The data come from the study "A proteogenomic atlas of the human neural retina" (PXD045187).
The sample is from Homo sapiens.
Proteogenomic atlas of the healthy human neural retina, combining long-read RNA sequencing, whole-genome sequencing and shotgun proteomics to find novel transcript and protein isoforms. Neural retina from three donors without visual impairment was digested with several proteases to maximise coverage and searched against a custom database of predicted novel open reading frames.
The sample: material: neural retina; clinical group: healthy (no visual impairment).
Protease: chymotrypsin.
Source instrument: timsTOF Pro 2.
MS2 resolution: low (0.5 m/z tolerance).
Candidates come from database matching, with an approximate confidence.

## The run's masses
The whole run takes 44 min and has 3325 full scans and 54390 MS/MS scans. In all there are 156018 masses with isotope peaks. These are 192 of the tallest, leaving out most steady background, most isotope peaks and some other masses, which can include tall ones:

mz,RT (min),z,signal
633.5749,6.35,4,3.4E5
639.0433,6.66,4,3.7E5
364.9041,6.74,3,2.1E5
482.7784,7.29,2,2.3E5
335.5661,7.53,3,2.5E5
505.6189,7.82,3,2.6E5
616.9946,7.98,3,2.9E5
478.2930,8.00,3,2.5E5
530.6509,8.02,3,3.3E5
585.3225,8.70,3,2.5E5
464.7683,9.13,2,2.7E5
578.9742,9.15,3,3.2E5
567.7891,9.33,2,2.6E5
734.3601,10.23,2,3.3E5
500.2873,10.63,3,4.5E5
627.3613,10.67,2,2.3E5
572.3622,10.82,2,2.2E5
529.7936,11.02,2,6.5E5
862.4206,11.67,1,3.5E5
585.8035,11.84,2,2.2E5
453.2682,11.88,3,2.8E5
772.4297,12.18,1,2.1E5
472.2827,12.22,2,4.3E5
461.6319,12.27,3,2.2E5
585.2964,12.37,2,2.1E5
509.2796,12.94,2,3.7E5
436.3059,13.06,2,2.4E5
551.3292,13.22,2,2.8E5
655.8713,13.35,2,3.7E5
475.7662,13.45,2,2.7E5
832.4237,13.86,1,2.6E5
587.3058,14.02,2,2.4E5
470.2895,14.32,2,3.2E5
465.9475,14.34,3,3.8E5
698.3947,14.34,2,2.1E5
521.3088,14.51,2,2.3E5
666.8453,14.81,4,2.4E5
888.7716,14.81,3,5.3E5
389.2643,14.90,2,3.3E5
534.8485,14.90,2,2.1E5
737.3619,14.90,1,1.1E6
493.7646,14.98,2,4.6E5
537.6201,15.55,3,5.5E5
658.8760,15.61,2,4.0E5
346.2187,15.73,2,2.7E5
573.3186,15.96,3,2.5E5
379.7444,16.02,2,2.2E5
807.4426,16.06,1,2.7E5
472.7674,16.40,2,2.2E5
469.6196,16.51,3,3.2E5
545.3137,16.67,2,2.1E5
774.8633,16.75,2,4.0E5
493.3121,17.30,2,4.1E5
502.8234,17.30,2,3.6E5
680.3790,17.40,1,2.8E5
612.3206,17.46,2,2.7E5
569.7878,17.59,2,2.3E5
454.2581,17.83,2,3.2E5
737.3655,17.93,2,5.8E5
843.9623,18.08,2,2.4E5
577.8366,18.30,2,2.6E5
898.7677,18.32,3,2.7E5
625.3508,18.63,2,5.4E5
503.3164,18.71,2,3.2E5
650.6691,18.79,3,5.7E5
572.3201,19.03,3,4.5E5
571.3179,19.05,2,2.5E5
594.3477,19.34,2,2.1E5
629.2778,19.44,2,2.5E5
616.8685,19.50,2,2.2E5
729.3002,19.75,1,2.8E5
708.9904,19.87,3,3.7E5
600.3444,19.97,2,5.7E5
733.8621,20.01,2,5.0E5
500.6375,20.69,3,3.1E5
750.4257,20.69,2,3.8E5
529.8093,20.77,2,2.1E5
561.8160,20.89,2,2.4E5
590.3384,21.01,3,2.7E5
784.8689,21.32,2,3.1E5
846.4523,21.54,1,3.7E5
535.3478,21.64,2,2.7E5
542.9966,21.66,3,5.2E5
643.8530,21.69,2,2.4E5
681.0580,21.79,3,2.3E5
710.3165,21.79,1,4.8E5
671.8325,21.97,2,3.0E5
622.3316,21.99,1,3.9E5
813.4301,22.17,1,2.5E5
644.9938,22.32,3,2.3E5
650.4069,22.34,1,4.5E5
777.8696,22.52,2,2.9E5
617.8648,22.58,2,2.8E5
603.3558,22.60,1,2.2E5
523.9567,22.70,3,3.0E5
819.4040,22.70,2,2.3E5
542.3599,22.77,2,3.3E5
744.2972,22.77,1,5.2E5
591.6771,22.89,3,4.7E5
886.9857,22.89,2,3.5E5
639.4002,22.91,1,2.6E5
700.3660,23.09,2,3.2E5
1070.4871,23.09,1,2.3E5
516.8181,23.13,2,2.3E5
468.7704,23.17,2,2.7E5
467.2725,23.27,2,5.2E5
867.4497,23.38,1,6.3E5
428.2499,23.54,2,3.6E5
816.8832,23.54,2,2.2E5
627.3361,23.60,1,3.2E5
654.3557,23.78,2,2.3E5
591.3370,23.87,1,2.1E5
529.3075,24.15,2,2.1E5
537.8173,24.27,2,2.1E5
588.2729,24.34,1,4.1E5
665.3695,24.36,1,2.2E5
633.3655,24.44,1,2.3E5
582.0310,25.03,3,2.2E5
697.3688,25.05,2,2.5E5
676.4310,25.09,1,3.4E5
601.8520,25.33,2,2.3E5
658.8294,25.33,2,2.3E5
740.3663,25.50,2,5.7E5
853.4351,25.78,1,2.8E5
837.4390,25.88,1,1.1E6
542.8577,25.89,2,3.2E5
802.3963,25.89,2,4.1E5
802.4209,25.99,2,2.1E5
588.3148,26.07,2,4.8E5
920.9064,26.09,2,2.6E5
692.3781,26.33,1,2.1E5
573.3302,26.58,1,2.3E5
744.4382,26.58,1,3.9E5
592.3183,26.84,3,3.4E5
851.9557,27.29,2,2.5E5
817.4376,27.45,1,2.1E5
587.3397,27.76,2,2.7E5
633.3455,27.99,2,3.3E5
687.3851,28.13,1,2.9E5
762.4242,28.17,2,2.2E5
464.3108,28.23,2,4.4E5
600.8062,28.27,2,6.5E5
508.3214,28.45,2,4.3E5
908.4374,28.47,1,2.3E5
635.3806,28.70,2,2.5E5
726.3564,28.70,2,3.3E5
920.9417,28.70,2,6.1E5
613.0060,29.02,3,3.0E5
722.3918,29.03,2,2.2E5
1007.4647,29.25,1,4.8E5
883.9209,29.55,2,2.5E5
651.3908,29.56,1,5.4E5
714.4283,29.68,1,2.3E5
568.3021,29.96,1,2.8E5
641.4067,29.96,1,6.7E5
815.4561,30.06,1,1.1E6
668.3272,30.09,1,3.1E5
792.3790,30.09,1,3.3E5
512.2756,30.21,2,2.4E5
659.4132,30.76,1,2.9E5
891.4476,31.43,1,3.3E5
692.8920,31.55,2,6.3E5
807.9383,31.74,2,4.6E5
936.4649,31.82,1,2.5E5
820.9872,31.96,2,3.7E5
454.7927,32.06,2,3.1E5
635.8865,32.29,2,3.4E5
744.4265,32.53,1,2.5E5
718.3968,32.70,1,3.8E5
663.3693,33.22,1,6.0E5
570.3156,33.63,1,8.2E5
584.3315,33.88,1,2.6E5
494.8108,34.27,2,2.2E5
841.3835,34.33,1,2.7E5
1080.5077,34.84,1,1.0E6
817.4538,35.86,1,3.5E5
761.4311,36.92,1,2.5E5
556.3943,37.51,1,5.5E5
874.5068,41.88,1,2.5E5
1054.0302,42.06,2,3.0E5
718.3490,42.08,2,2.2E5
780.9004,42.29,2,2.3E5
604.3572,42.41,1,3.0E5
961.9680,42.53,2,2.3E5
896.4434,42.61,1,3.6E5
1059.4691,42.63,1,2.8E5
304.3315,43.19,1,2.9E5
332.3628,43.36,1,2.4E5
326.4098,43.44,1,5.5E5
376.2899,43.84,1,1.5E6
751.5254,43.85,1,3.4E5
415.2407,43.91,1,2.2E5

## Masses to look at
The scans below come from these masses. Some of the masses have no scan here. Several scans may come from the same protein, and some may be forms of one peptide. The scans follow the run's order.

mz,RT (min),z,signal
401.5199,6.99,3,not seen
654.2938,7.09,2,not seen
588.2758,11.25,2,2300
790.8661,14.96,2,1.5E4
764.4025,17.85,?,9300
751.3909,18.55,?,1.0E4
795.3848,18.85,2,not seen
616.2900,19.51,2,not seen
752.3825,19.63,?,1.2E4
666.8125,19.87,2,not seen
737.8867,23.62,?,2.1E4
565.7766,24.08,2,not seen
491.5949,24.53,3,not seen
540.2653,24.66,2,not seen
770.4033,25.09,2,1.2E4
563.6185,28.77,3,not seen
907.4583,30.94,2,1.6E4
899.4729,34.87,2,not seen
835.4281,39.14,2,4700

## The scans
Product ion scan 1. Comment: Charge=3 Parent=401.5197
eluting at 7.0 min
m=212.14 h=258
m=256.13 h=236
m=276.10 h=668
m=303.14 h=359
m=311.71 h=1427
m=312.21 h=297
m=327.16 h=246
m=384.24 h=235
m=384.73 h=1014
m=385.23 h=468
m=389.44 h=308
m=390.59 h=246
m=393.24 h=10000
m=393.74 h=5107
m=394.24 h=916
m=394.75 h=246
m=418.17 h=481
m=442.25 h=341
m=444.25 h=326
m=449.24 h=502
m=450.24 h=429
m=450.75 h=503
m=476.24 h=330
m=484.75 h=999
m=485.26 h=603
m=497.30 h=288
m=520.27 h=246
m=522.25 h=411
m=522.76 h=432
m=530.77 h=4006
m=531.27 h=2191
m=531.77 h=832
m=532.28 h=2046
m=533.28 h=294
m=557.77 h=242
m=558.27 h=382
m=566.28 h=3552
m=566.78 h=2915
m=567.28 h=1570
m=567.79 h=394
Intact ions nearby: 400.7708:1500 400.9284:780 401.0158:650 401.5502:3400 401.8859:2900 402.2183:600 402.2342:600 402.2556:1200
Putative IDs:
1) AAC(+57.02)DPRHGRY, probability 99%
From: Tubulin beta-4B chain (TUBB4B, P68371) (or a close relative)
Annotation: {"393.24": "y6^2+", "530.77": "y8^2+", "566.28": "y9^2+", "303.14": "b3", "418.17": "b4"}

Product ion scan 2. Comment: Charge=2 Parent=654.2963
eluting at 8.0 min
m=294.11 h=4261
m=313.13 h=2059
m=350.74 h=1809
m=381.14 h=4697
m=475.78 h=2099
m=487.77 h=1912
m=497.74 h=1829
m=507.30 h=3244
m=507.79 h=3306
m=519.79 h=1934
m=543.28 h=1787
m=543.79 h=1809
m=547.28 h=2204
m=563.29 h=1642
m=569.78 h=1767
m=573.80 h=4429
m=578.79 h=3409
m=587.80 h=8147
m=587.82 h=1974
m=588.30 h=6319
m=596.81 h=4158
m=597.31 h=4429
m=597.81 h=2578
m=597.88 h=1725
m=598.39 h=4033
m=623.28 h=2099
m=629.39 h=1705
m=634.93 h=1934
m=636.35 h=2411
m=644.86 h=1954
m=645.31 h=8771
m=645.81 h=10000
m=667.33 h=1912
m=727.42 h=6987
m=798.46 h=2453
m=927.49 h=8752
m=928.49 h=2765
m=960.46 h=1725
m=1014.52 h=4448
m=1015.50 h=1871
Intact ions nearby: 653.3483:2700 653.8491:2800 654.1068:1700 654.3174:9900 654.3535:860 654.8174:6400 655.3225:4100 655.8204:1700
Putative IDs:
1) DVVRKEAESC(+57.02)D, probability 99%
From: Tubulin beta-4B chain (TUBB4B, P68371) (or a close relative)
Annotation: {"294.11": "y2", "381.14": "y3", "497.74": "y8^2+", "547.28": "y9^2+", "596.81": "y10^2+", "727.42": "b6", "798.46": "b7", "927.49": "b8", "1014.52": "b9", "507.79": "b9^2+", "587.80": "b10^2+ or y10-H2O^2+", "645.31": "p-H2O^2+", "928.49": "b8 isotope", "1015.50": "b9 isotope"}

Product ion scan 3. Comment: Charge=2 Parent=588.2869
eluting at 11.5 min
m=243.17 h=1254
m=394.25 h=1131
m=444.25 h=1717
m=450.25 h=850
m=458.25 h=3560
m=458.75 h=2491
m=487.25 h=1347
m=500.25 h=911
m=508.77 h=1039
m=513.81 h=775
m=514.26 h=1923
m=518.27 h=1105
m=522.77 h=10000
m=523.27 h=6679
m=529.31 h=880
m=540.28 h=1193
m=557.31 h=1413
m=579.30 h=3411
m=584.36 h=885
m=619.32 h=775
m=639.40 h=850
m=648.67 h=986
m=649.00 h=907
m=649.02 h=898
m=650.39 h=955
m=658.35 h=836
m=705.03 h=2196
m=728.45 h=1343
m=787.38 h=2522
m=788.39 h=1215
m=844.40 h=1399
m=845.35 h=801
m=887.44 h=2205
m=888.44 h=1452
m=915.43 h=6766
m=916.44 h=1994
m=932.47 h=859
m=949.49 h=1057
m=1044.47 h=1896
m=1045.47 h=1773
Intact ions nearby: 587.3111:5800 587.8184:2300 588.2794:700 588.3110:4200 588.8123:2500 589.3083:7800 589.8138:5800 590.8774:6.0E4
Putative IDs:
1) AKGHYTEGAEL, probability 99%
From: Tubulin beta-4B chain (TUBB4B, P68371) (or a close relative)
Annotation: {"518.27": "y5", "619.32": "y6", "394.25": "b4", "557.31": "b5", "658.35": "b6", "787.38": "b7", "844.40": "b8", "915.43": "b9", "458.25": "b9^2+", "1044.47": "b10", "522.77": "b10^2+", "243.17": "y2-H2O", "500.25": "y5-H2O", "540.28": "b5-NH3", "513.81": "b10-H2O^2+", "529.31": "a5", "887.44": "a9", "579.30": "p-H2O^2+", "788.39": "b7 isotope", "845.35": "b8 isotope", "916.44": "b9 isotope"}

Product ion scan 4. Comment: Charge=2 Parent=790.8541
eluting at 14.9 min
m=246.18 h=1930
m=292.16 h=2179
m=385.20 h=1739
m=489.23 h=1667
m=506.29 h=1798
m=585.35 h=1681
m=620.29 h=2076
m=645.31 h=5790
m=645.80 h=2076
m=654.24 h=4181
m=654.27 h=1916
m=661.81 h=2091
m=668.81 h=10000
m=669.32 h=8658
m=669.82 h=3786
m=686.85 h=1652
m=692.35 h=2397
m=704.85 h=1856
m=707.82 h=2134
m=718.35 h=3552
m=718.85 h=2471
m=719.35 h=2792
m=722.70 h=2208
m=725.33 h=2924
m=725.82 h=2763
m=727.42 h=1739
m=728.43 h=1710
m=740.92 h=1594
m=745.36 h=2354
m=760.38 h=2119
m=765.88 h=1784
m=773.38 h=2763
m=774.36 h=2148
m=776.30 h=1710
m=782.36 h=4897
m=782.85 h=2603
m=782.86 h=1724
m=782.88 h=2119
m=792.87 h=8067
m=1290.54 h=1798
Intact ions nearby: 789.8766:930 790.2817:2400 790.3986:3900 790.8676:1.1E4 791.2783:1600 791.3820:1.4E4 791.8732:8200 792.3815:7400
Putative IDs:
1) DVVRKEAESC(+57.02)DC(+57.02)L, probability 90%
From: Tubulin beta-4B chain (TUBB4B, P68371) (or a close relative)
Annotation: {"292.16": "y2", "654.24": "y5", "727.42": "b6", "645.31": "b11^2+", "725.33": "b12^2+"}

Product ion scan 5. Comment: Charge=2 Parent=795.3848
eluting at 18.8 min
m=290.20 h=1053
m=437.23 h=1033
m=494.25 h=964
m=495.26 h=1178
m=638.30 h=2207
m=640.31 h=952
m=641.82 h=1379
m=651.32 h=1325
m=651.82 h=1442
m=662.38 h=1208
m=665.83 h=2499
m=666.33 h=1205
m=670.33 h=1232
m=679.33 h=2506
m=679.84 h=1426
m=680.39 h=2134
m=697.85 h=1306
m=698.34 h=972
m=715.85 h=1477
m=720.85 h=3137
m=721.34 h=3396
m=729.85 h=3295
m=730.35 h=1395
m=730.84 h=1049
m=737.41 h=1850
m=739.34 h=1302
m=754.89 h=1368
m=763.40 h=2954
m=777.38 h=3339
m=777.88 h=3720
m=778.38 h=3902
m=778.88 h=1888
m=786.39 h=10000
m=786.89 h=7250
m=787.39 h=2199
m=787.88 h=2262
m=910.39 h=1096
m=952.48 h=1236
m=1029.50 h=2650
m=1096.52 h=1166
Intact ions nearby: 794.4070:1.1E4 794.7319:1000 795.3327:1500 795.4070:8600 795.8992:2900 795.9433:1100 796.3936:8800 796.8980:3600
Putative IDs:
1) QLTHSLGGGTGSGM(+15.99)GTL, probability 99%
From: Tubulin beta-4B chain (TUBB4B, P68371) (or a close relative)
Annotation: {"290.20": "y3", "437.23": "y4", "494.25": "y5", "638.30": "y7", "739.34": "y8", "910.39": "y11", "737.41": "b7", "952.48": "b10", "1096.52": "b12", "729.85": "b16^2+", "662.38": "b6-H2O", "777.38": "b8-NH3", "786.39": "p-H2O^2+"}

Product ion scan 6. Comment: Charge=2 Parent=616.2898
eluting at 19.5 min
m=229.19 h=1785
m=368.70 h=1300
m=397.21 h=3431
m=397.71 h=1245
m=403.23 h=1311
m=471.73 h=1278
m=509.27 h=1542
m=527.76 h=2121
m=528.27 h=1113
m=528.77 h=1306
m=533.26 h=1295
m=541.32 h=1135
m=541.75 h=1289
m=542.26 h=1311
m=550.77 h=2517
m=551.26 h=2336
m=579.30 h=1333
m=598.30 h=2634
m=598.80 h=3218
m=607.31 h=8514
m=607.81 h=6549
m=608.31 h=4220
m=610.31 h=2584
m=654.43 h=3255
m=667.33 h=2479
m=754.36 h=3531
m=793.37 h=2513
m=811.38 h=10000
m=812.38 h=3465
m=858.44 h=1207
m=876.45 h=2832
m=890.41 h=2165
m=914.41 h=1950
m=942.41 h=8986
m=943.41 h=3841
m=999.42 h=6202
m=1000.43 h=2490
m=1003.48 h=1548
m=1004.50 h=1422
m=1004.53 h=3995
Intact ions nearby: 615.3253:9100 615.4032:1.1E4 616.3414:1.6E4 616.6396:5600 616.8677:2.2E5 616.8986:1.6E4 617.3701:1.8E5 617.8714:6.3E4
Putative IDs:
1) HSLGGGTGSGMGTL, probability 99%
From: Tubulin beta-4B chain (TUBB4B, P68371) (or a close relative)
Annotation: {"509.27": "b6", "610.31": "b7", "667.33": "b8", "754.36": "b9", "811.38": "b10", "942.41": "b11", "471.73": "b11^2+", "999.42": "b12", "550.77": "b13^2+", "403.23": "y4-H2O", "876.45": "y11-H2O", "793.37": "b10-H2O", "914.41": "a11", "607.31": "p-H2O^2+", "812.38": "b10 isotope", "943.41": "b11 isotope", "1000.43": "b12 isotope"}

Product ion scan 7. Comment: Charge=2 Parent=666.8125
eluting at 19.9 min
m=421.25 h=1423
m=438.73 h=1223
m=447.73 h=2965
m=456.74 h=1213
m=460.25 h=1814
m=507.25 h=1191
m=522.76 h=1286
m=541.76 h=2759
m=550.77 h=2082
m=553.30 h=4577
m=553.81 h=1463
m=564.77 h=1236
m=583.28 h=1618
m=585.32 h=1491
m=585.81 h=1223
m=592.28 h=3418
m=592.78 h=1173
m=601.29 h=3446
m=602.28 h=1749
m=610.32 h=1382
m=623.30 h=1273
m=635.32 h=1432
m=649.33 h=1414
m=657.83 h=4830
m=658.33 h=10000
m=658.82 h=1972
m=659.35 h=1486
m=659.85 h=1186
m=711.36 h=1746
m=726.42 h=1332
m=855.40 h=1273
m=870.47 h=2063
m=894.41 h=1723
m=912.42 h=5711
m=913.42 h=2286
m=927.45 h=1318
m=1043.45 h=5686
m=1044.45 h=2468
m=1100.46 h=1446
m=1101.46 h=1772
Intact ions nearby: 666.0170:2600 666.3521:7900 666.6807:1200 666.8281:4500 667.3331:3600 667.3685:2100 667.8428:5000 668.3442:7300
Against scan 6, this peptide measures about 101.05 Da heavier. Shifted by that mass: scan 6's b6 to 610.32 (b7 here), b7 to 711.36 (b8 here), b9 to 855.40 (b10 here), b10 to 912.42 (b11 here), b11 to 1043.45 (b12 here).
Putative IDs:
1) THSLGGGTGSGMGTL, probability 99%
From: Tubulin beta-4B chain (TUBB4B, P68371) (or a close relative)
Annotation: {"894.41": "y11", "553.30": "b6", "610.32": "b7", "711.36": "b8", "855.40": "b10", "912.42": "b11", "1043.45": "b12", "1100.46": "b13", "601.29": "b14^2+", "460.25": "y5-H2O", "592.28": "b7-H2O", "421.25": "y4 or b4-H2O", "657.83": "p-H2O^2+", "913.42": "b11 isotope", "1044.45": "b12 isotope"}

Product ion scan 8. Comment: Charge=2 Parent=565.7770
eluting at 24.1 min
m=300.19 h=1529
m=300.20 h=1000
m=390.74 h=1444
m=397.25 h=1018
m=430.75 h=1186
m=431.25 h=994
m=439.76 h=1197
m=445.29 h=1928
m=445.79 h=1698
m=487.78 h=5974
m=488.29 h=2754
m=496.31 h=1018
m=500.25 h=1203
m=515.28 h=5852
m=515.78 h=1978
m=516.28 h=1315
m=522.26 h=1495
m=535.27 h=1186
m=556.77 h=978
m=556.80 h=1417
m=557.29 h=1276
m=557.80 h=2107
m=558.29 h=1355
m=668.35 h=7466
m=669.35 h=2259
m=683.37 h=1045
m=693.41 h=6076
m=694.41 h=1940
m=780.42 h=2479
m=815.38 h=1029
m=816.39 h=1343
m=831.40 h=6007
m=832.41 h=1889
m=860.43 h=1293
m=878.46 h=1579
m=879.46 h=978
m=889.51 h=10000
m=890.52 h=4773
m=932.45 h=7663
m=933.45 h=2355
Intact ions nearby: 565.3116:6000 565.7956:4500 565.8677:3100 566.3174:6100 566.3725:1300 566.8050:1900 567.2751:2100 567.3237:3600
Putative IDs:
1) TPTYGDLNHL, probability 99%
From: Tubulin beta-4B chain (TUBB4B, P68371) (or a close relative)
Annotation: {"496.31": "y4", "668.35": "y6", "831.40": "y7", "932.45": "y8", "515.28": "y9^2+", "300.19": "b3", "445.29": "b4-H2O", "556.80": "p-H2O^2+", "669.35": "y6 isotope", "832.41": "y7 isotope", "933.45": "y8 isotope"}

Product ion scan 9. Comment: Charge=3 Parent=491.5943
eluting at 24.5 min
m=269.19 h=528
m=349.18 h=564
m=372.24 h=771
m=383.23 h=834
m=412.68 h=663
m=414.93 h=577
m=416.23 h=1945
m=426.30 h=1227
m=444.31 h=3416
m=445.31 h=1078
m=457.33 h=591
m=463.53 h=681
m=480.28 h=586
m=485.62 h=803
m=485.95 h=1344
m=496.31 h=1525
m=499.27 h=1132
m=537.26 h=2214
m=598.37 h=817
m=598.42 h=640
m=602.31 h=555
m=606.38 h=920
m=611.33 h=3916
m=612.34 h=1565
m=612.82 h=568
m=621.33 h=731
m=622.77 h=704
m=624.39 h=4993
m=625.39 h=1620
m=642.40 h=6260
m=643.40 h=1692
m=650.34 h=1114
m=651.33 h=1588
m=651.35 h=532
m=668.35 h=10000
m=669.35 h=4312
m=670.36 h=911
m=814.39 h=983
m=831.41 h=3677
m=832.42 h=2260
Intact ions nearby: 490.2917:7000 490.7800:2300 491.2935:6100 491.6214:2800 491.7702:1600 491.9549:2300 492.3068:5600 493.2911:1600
Compared with scan 8, this peptide measures about 342.22 Da heavier. The peaks in common include scan 8's y4, y6 and y7. Shifted by that mass: that scan's b3 to 642.40 (b6 here).
Putative IDs:
1) KLTTPTYGDLNHL, probability 99%
From: Tubulin beta-4B chain (TUBB4B, P68371) (or a close relative)
Annotation: {"269.19": "y2", "383.23": "y3", "496.31": "y4", "611.33": "y5", "668.35": "y6", "831.41": "y7", "416.23": "y7^2+", "444.31": "b4", "642.40": "b6", "650.34": "y6-H2O", "651.33": "y6-NH3", "814.39": "y7-NH3", "426.30": "b4-H2O", "624.39": "b6-H2O", "480.28": "b9-H2O^2+", "537.26": "b10-NH3^2+ or b10-H2O^2+", "485.95": "p-H2O^3+", "445.31": "b4 isotope", "612.34": "y5 isotope", "625.39": "b6-H2O isotope", "643.40": "b6 isotope", "669.35": "y6 isotope", "832.42": "y7 isotope"}

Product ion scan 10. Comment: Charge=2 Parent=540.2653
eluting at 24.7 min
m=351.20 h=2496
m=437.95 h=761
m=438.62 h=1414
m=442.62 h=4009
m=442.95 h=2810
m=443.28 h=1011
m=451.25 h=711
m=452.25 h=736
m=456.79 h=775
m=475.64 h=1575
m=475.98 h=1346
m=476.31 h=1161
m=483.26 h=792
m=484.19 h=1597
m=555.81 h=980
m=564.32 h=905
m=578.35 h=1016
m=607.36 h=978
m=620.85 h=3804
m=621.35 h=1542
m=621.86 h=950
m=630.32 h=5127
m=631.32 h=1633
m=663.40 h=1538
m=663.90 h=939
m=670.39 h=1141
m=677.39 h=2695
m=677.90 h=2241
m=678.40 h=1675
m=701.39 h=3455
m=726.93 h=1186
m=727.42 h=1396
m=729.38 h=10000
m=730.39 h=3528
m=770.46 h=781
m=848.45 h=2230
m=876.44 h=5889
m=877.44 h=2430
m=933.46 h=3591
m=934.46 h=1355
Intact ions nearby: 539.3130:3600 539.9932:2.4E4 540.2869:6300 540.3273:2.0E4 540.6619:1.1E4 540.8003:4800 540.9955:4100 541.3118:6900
Putative IDs:
1) RPDNFVFGQ, probability 99%
From: Tubulin beta-4B chain (TUBB4B, P68371) (or a close relative)
Annotation: {"483.26": "b4", "630.32": "b5", "729.38": "b6", "876.44": "b7", "933.46": "b8", "848.45": "a7", "351.20": "y3 or b3-H2O", "631.32": "b5 isotope", "730.39": "b6 isotope", "877.44": "b7 isotope", "934.46": "b8 isotope"}

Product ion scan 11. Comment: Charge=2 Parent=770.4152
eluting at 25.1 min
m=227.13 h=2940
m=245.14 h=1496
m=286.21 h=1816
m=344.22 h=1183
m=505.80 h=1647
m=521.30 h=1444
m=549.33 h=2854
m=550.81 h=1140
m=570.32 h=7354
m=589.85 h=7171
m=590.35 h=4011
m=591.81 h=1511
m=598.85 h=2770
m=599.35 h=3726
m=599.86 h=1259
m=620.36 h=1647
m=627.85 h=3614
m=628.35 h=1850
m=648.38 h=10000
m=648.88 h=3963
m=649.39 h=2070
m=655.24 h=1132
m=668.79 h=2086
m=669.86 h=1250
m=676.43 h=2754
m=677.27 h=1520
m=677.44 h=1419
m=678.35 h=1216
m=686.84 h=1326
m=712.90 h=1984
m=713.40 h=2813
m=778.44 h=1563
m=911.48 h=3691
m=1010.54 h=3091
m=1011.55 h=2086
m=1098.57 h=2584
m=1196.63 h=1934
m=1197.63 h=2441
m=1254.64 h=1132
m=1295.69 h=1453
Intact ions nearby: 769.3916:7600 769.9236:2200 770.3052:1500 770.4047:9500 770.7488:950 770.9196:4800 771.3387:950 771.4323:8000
Putative IDs:
1) SVVPSPKVSDTVVEP, probability 90%
From: Tubulin beta-4B chain (TUBB4B, P68371) (or a close relative)
Annotation: {"245.14": "y2", "344.22": "y3", "1254.64": "y12", "627.85": "y12^2+", "286.21": "b3", "1196.63": "b12", "598.85": "b12^2+", "1295.69": "b13", "648.38": "b13^2+", "712.90": "b14^2+", "227.13": "y2-H2O", "570.32": "y11-H2O^2+", "549.33": "b6-H2O"}

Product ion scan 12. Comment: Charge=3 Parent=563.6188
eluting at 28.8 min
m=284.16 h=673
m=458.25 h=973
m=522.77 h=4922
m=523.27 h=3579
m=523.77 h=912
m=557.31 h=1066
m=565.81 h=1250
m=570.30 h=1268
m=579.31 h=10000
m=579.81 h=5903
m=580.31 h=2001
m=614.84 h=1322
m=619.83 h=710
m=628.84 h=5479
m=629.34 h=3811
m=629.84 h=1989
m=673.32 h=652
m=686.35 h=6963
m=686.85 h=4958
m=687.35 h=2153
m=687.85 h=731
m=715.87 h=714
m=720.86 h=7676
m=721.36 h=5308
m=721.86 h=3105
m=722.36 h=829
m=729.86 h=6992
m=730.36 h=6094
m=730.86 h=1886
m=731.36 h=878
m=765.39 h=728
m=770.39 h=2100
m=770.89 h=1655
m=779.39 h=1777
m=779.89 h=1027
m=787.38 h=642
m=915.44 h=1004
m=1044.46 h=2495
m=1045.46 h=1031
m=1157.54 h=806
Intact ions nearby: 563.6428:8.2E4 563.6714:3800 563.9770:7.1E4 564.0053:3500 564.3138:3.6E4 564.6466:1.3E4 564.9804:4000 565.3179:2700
Relative to scan 3, the neutral mass is about 513.28 Da heavier. Shared peaks include that scan's b5, b7, b9, b10 and b10^2+.
Putative IDs:
1) AKGHYTEGAELVDSVL, probability 99%
From: Tubulin beta-4B chain (TUBB4B, P68371) (or a close relative)
Annotation: {"557.31": "b5", "787.38": "b7", "915.44": "b9", "1044.46": "b10", "522.77": "b10^2+", "1157.54": "b11", "579.31": "b11^2+", "628.84": "b12^2+", "686.35": "b13^2+", "729.86": "b14^2+", "779.39": "b15^2+", "570.30": "b11-H2O^2+", "619.83": "b12-H2O^2+", "720.86": "b14-H2O^2+", "458.25": "b9^2+ or b13^3+", "770.39": "b7-NH3 or b15-H2O^2+", "1045.46": "b10 isotope"}

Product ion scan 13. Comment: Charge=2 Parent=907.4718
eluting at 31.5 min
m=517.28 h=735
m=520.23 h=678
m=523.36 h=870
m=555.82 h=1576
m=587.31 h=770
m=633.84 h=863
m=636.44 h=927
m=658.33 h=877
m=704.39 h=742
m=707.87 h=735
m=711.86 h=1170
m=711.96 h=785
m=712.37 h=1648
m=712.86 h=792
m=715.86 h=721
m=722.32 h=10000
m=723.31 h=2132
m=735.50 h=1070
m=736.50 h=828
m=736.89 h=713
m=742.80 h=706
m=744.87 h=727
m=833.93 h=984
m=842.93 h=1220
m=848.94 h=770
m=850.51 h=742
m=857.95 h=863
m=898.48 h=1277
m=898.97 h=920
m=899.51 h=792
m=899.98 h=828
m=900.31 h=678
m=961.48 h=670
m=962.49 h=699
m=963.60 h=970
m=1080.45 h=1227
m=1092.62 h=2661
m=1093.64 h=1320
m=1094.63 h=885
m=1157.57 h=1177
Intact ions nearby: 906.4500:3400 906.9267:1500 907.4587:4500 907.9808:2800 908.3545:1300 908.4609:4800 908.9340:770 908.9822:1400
Putative IDs:
1) VPRAVLVDLEPGTM(+15.99)DSV, probability 98%
From: Tubulin beta-4B chain (TUBB4B, P68371) (or a close relative)
Annotation: {"722.32": "y7", "857.95": "y16^2+", "523.36": "b5", "636.44": "b6", "735.50": "b7", "850.51": "b8", "963.60": "b9", "1092.62": "b10", "704.39": "y7-H2O", "898.48": "p-H2O^2+", "723.31": "y7 isotope", "1093.64": "b10 isotope"}

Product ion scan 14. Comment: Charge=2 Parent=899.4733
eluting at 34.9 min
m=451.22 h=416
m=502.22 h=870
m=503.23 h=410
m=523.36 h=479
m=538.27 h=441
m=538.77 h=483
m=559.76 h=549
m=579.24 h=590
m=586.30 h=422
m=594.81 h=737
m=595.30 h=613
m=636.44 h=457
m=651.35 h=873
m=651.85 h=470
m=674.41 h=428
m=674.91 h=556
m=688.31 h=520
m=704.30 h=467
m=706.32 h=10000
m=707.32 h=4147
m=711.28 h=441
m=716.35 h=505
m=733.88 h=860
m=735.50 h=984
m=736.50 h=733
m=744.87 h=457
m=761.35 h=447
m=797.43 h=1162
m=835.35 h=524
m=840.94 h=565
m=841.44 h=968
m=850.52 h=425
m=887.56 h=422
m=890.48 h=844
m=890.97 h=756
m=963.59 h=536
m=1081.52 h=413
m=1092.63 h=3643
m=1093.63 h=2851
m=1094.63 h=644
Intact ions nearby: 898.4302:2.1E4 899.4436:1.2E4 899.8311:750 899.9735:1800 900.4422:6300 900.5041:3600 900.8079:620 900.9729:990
Relative to scan 13, this peptide measures about 16.00 Da lighter. Shared peaks include scan 13's b5, b6, b7, b8, b9 and b10. Shifted by that mass: that scan's y7 to 706.32.
Putative IDs:
1) VPRAVLVDLEPGTMDSV, probability 99%
From: Tubulin beta-4B chain (TUBB4B, P68371) (or a close relative)
Annotation: {"451.22": "y4", "706.32": "y7", "835.35": "y8", "523.36": "b5", "636.44": "b6", "735.50": "b7", "850.52": "b8", "963.59": "b9", "1092.63": "b10", "797.43": "b15^2+", "688.31": "y7-H2O", "890.48": "p-H2O^2+", "707.32": "y7 isotope", "1093.63": "b10 isotope"}

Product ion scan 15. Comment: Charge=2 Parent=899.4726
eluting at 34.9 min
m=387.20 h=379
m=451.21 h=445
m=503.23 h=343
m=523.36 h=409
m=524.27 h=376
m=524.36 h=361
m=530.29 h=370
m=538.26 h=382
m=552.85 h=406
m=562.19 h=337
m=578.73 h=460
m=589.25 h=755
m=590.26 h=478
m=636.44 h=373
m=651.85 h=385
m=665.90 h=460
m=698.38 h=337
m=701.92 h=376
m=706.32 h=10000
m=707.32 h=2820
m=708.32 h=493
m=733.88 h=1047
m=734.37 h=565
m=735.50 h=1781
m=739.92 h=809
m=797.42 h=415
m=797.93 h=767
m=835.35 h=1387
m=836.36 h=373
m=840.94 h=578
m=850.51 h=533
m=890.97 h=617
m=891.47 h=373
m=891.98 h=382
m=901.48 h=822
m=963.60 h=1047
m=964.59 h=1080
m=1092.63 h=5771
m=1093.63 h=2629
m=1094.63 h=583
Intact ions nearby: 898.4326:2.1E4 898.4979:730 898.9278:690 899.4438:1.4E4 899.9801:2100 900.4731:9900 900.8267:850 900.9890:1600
Same precursor as scan 14 and at about the same time. The peaks in common include that scan's b6, b7, b8, b9, b10, y4, y7 and y8.
Putative IDs:
1) VPRAVLVDLEPGTMDSV, probability 99%
From: Tubulin beta-4B chain (TUBB4B, P68371) (or a close relative)
Annotation: {"451.21": "y4", "706.32": "y7", "835.35": "y8", "523.36": "b5", "636.44": "b6", "735.50": "b7", "850.51": "b8", "963.60": "b9", "1092.63": "b10", "739.92": "b14^2+", "707.32": "y7 isotope", "836.36": "y8 isotope", "1093.63": "b10 isotope"}

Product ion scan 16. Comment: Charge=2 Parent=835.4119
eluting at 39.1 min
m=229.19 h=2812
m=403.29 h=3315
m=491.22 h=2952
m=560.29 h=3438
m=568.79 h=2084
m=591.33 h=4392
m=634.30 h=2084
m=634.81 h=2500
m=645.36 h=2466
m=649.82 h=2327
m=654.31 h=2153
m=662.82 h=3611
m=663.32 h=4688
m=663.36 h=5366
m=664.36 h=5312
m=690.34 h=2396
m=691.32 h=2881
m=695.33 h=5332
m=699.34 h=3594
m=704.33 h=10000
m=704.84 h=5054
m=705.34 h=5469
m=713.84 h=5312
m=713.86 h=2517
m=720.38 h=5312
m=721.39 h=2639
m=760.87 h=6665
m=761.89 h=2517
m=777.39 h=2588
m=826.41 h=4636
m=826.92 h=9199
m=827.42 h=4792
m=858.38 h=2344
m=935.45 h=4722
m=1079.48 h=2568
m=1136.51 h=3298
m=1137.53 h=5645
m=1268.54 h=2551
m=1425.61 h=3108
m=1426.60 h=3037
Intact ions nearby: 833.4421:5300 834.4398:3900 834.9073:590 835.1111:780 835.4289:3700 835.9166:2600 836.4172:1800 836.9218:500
Putative IDs:
1) (-17.03)-QLTHSLGGGTGSGMGTLL, probability 99%
From: Tubulin beta-4B chain (TUBB4B, P68371) (or a close relative)
Annotation: {"403.29": "y4", "591.33": "y6", "663.36": "b6", "720.38": "b7", "777.39": "b8", "935.45": "b10", "1079.48": "b12", "1136.51": "b13", "568.79": "b13^2+", "634.30": "b14^2+", "662.82": "b15^2+", "1425.61": "b16", "645.36": "b6-H2O", "826.41": "p-H2O^2+", "721.39": "b7 isotope", "1426.60": "b16 isotope"}

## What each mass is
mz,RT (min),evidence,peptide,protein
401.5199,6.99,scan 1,AAC(+57.02)DPRHGRY,TUBB4B (or a close relative)
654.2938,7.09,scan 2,DVVRKEAESC(+57.02)D,TUBB4B (or a close relative)
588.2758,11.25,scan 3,AKGHYTEGAEL,TUBB4B (or a close relative)
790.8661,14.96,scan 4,DVVRKEAESC(+57.02)DC(+57.02)L,TUBB4B (or a close relative)
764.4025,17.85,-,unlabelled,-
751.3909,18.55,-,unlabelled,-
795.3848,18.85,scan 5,QLTHSLGGGTGSGM(+15.99)GTL,TUBB4B (or a close relative)
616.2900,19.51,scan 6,HSLGGGTGSGMGTL,TUBB4B (or a close relative)
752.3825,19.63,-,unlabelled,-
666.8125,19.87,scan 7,THSLGGGTGSGMGTL,TUBB4B (or a close relative)
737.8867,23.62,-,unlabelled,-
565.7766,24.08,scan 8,TPTYGDLNHL,TUBB4B (or a close relative)
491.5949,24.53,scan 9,KLTTPTYGDLNHL,TUBB4B (or a close relative)
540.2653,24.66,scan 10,RPDNFVFGQ,TUBB4B (or a close relative)
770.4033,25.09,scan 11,SVVPSPKVSDTVVEP,TUBB4B (or a close relative)
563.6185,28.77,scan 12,AKGHYTEGAELVDSVL,TUBB4B (or a close relative)
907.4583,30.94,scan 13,VPRAVLVDLEPGTM(+15.99)DSV,TUBB4B (or a close relative)
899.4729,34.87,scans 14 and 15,VPRAVLVDLEPGTMDSV,TUBB4B (or a close relative)
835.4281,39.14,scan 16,(-17.03)-QLTHSLGGGTGSGMGTLL,TUBB4B (or a close relative)

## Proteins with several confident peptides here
- Scans 1, 2, 3, 4, 5, 6, 7, 8, 9, 10, 11, 12, 13, 14, 15 and 16: 14 peptides of Tubulin beta-4B chain (TUBB4B, P68371). These scans cover residues 60-76, 86-94, 102-130, 134-151, 168-182, 216-228 and 301-310 of its 445 residues. Each could also come from a close relative.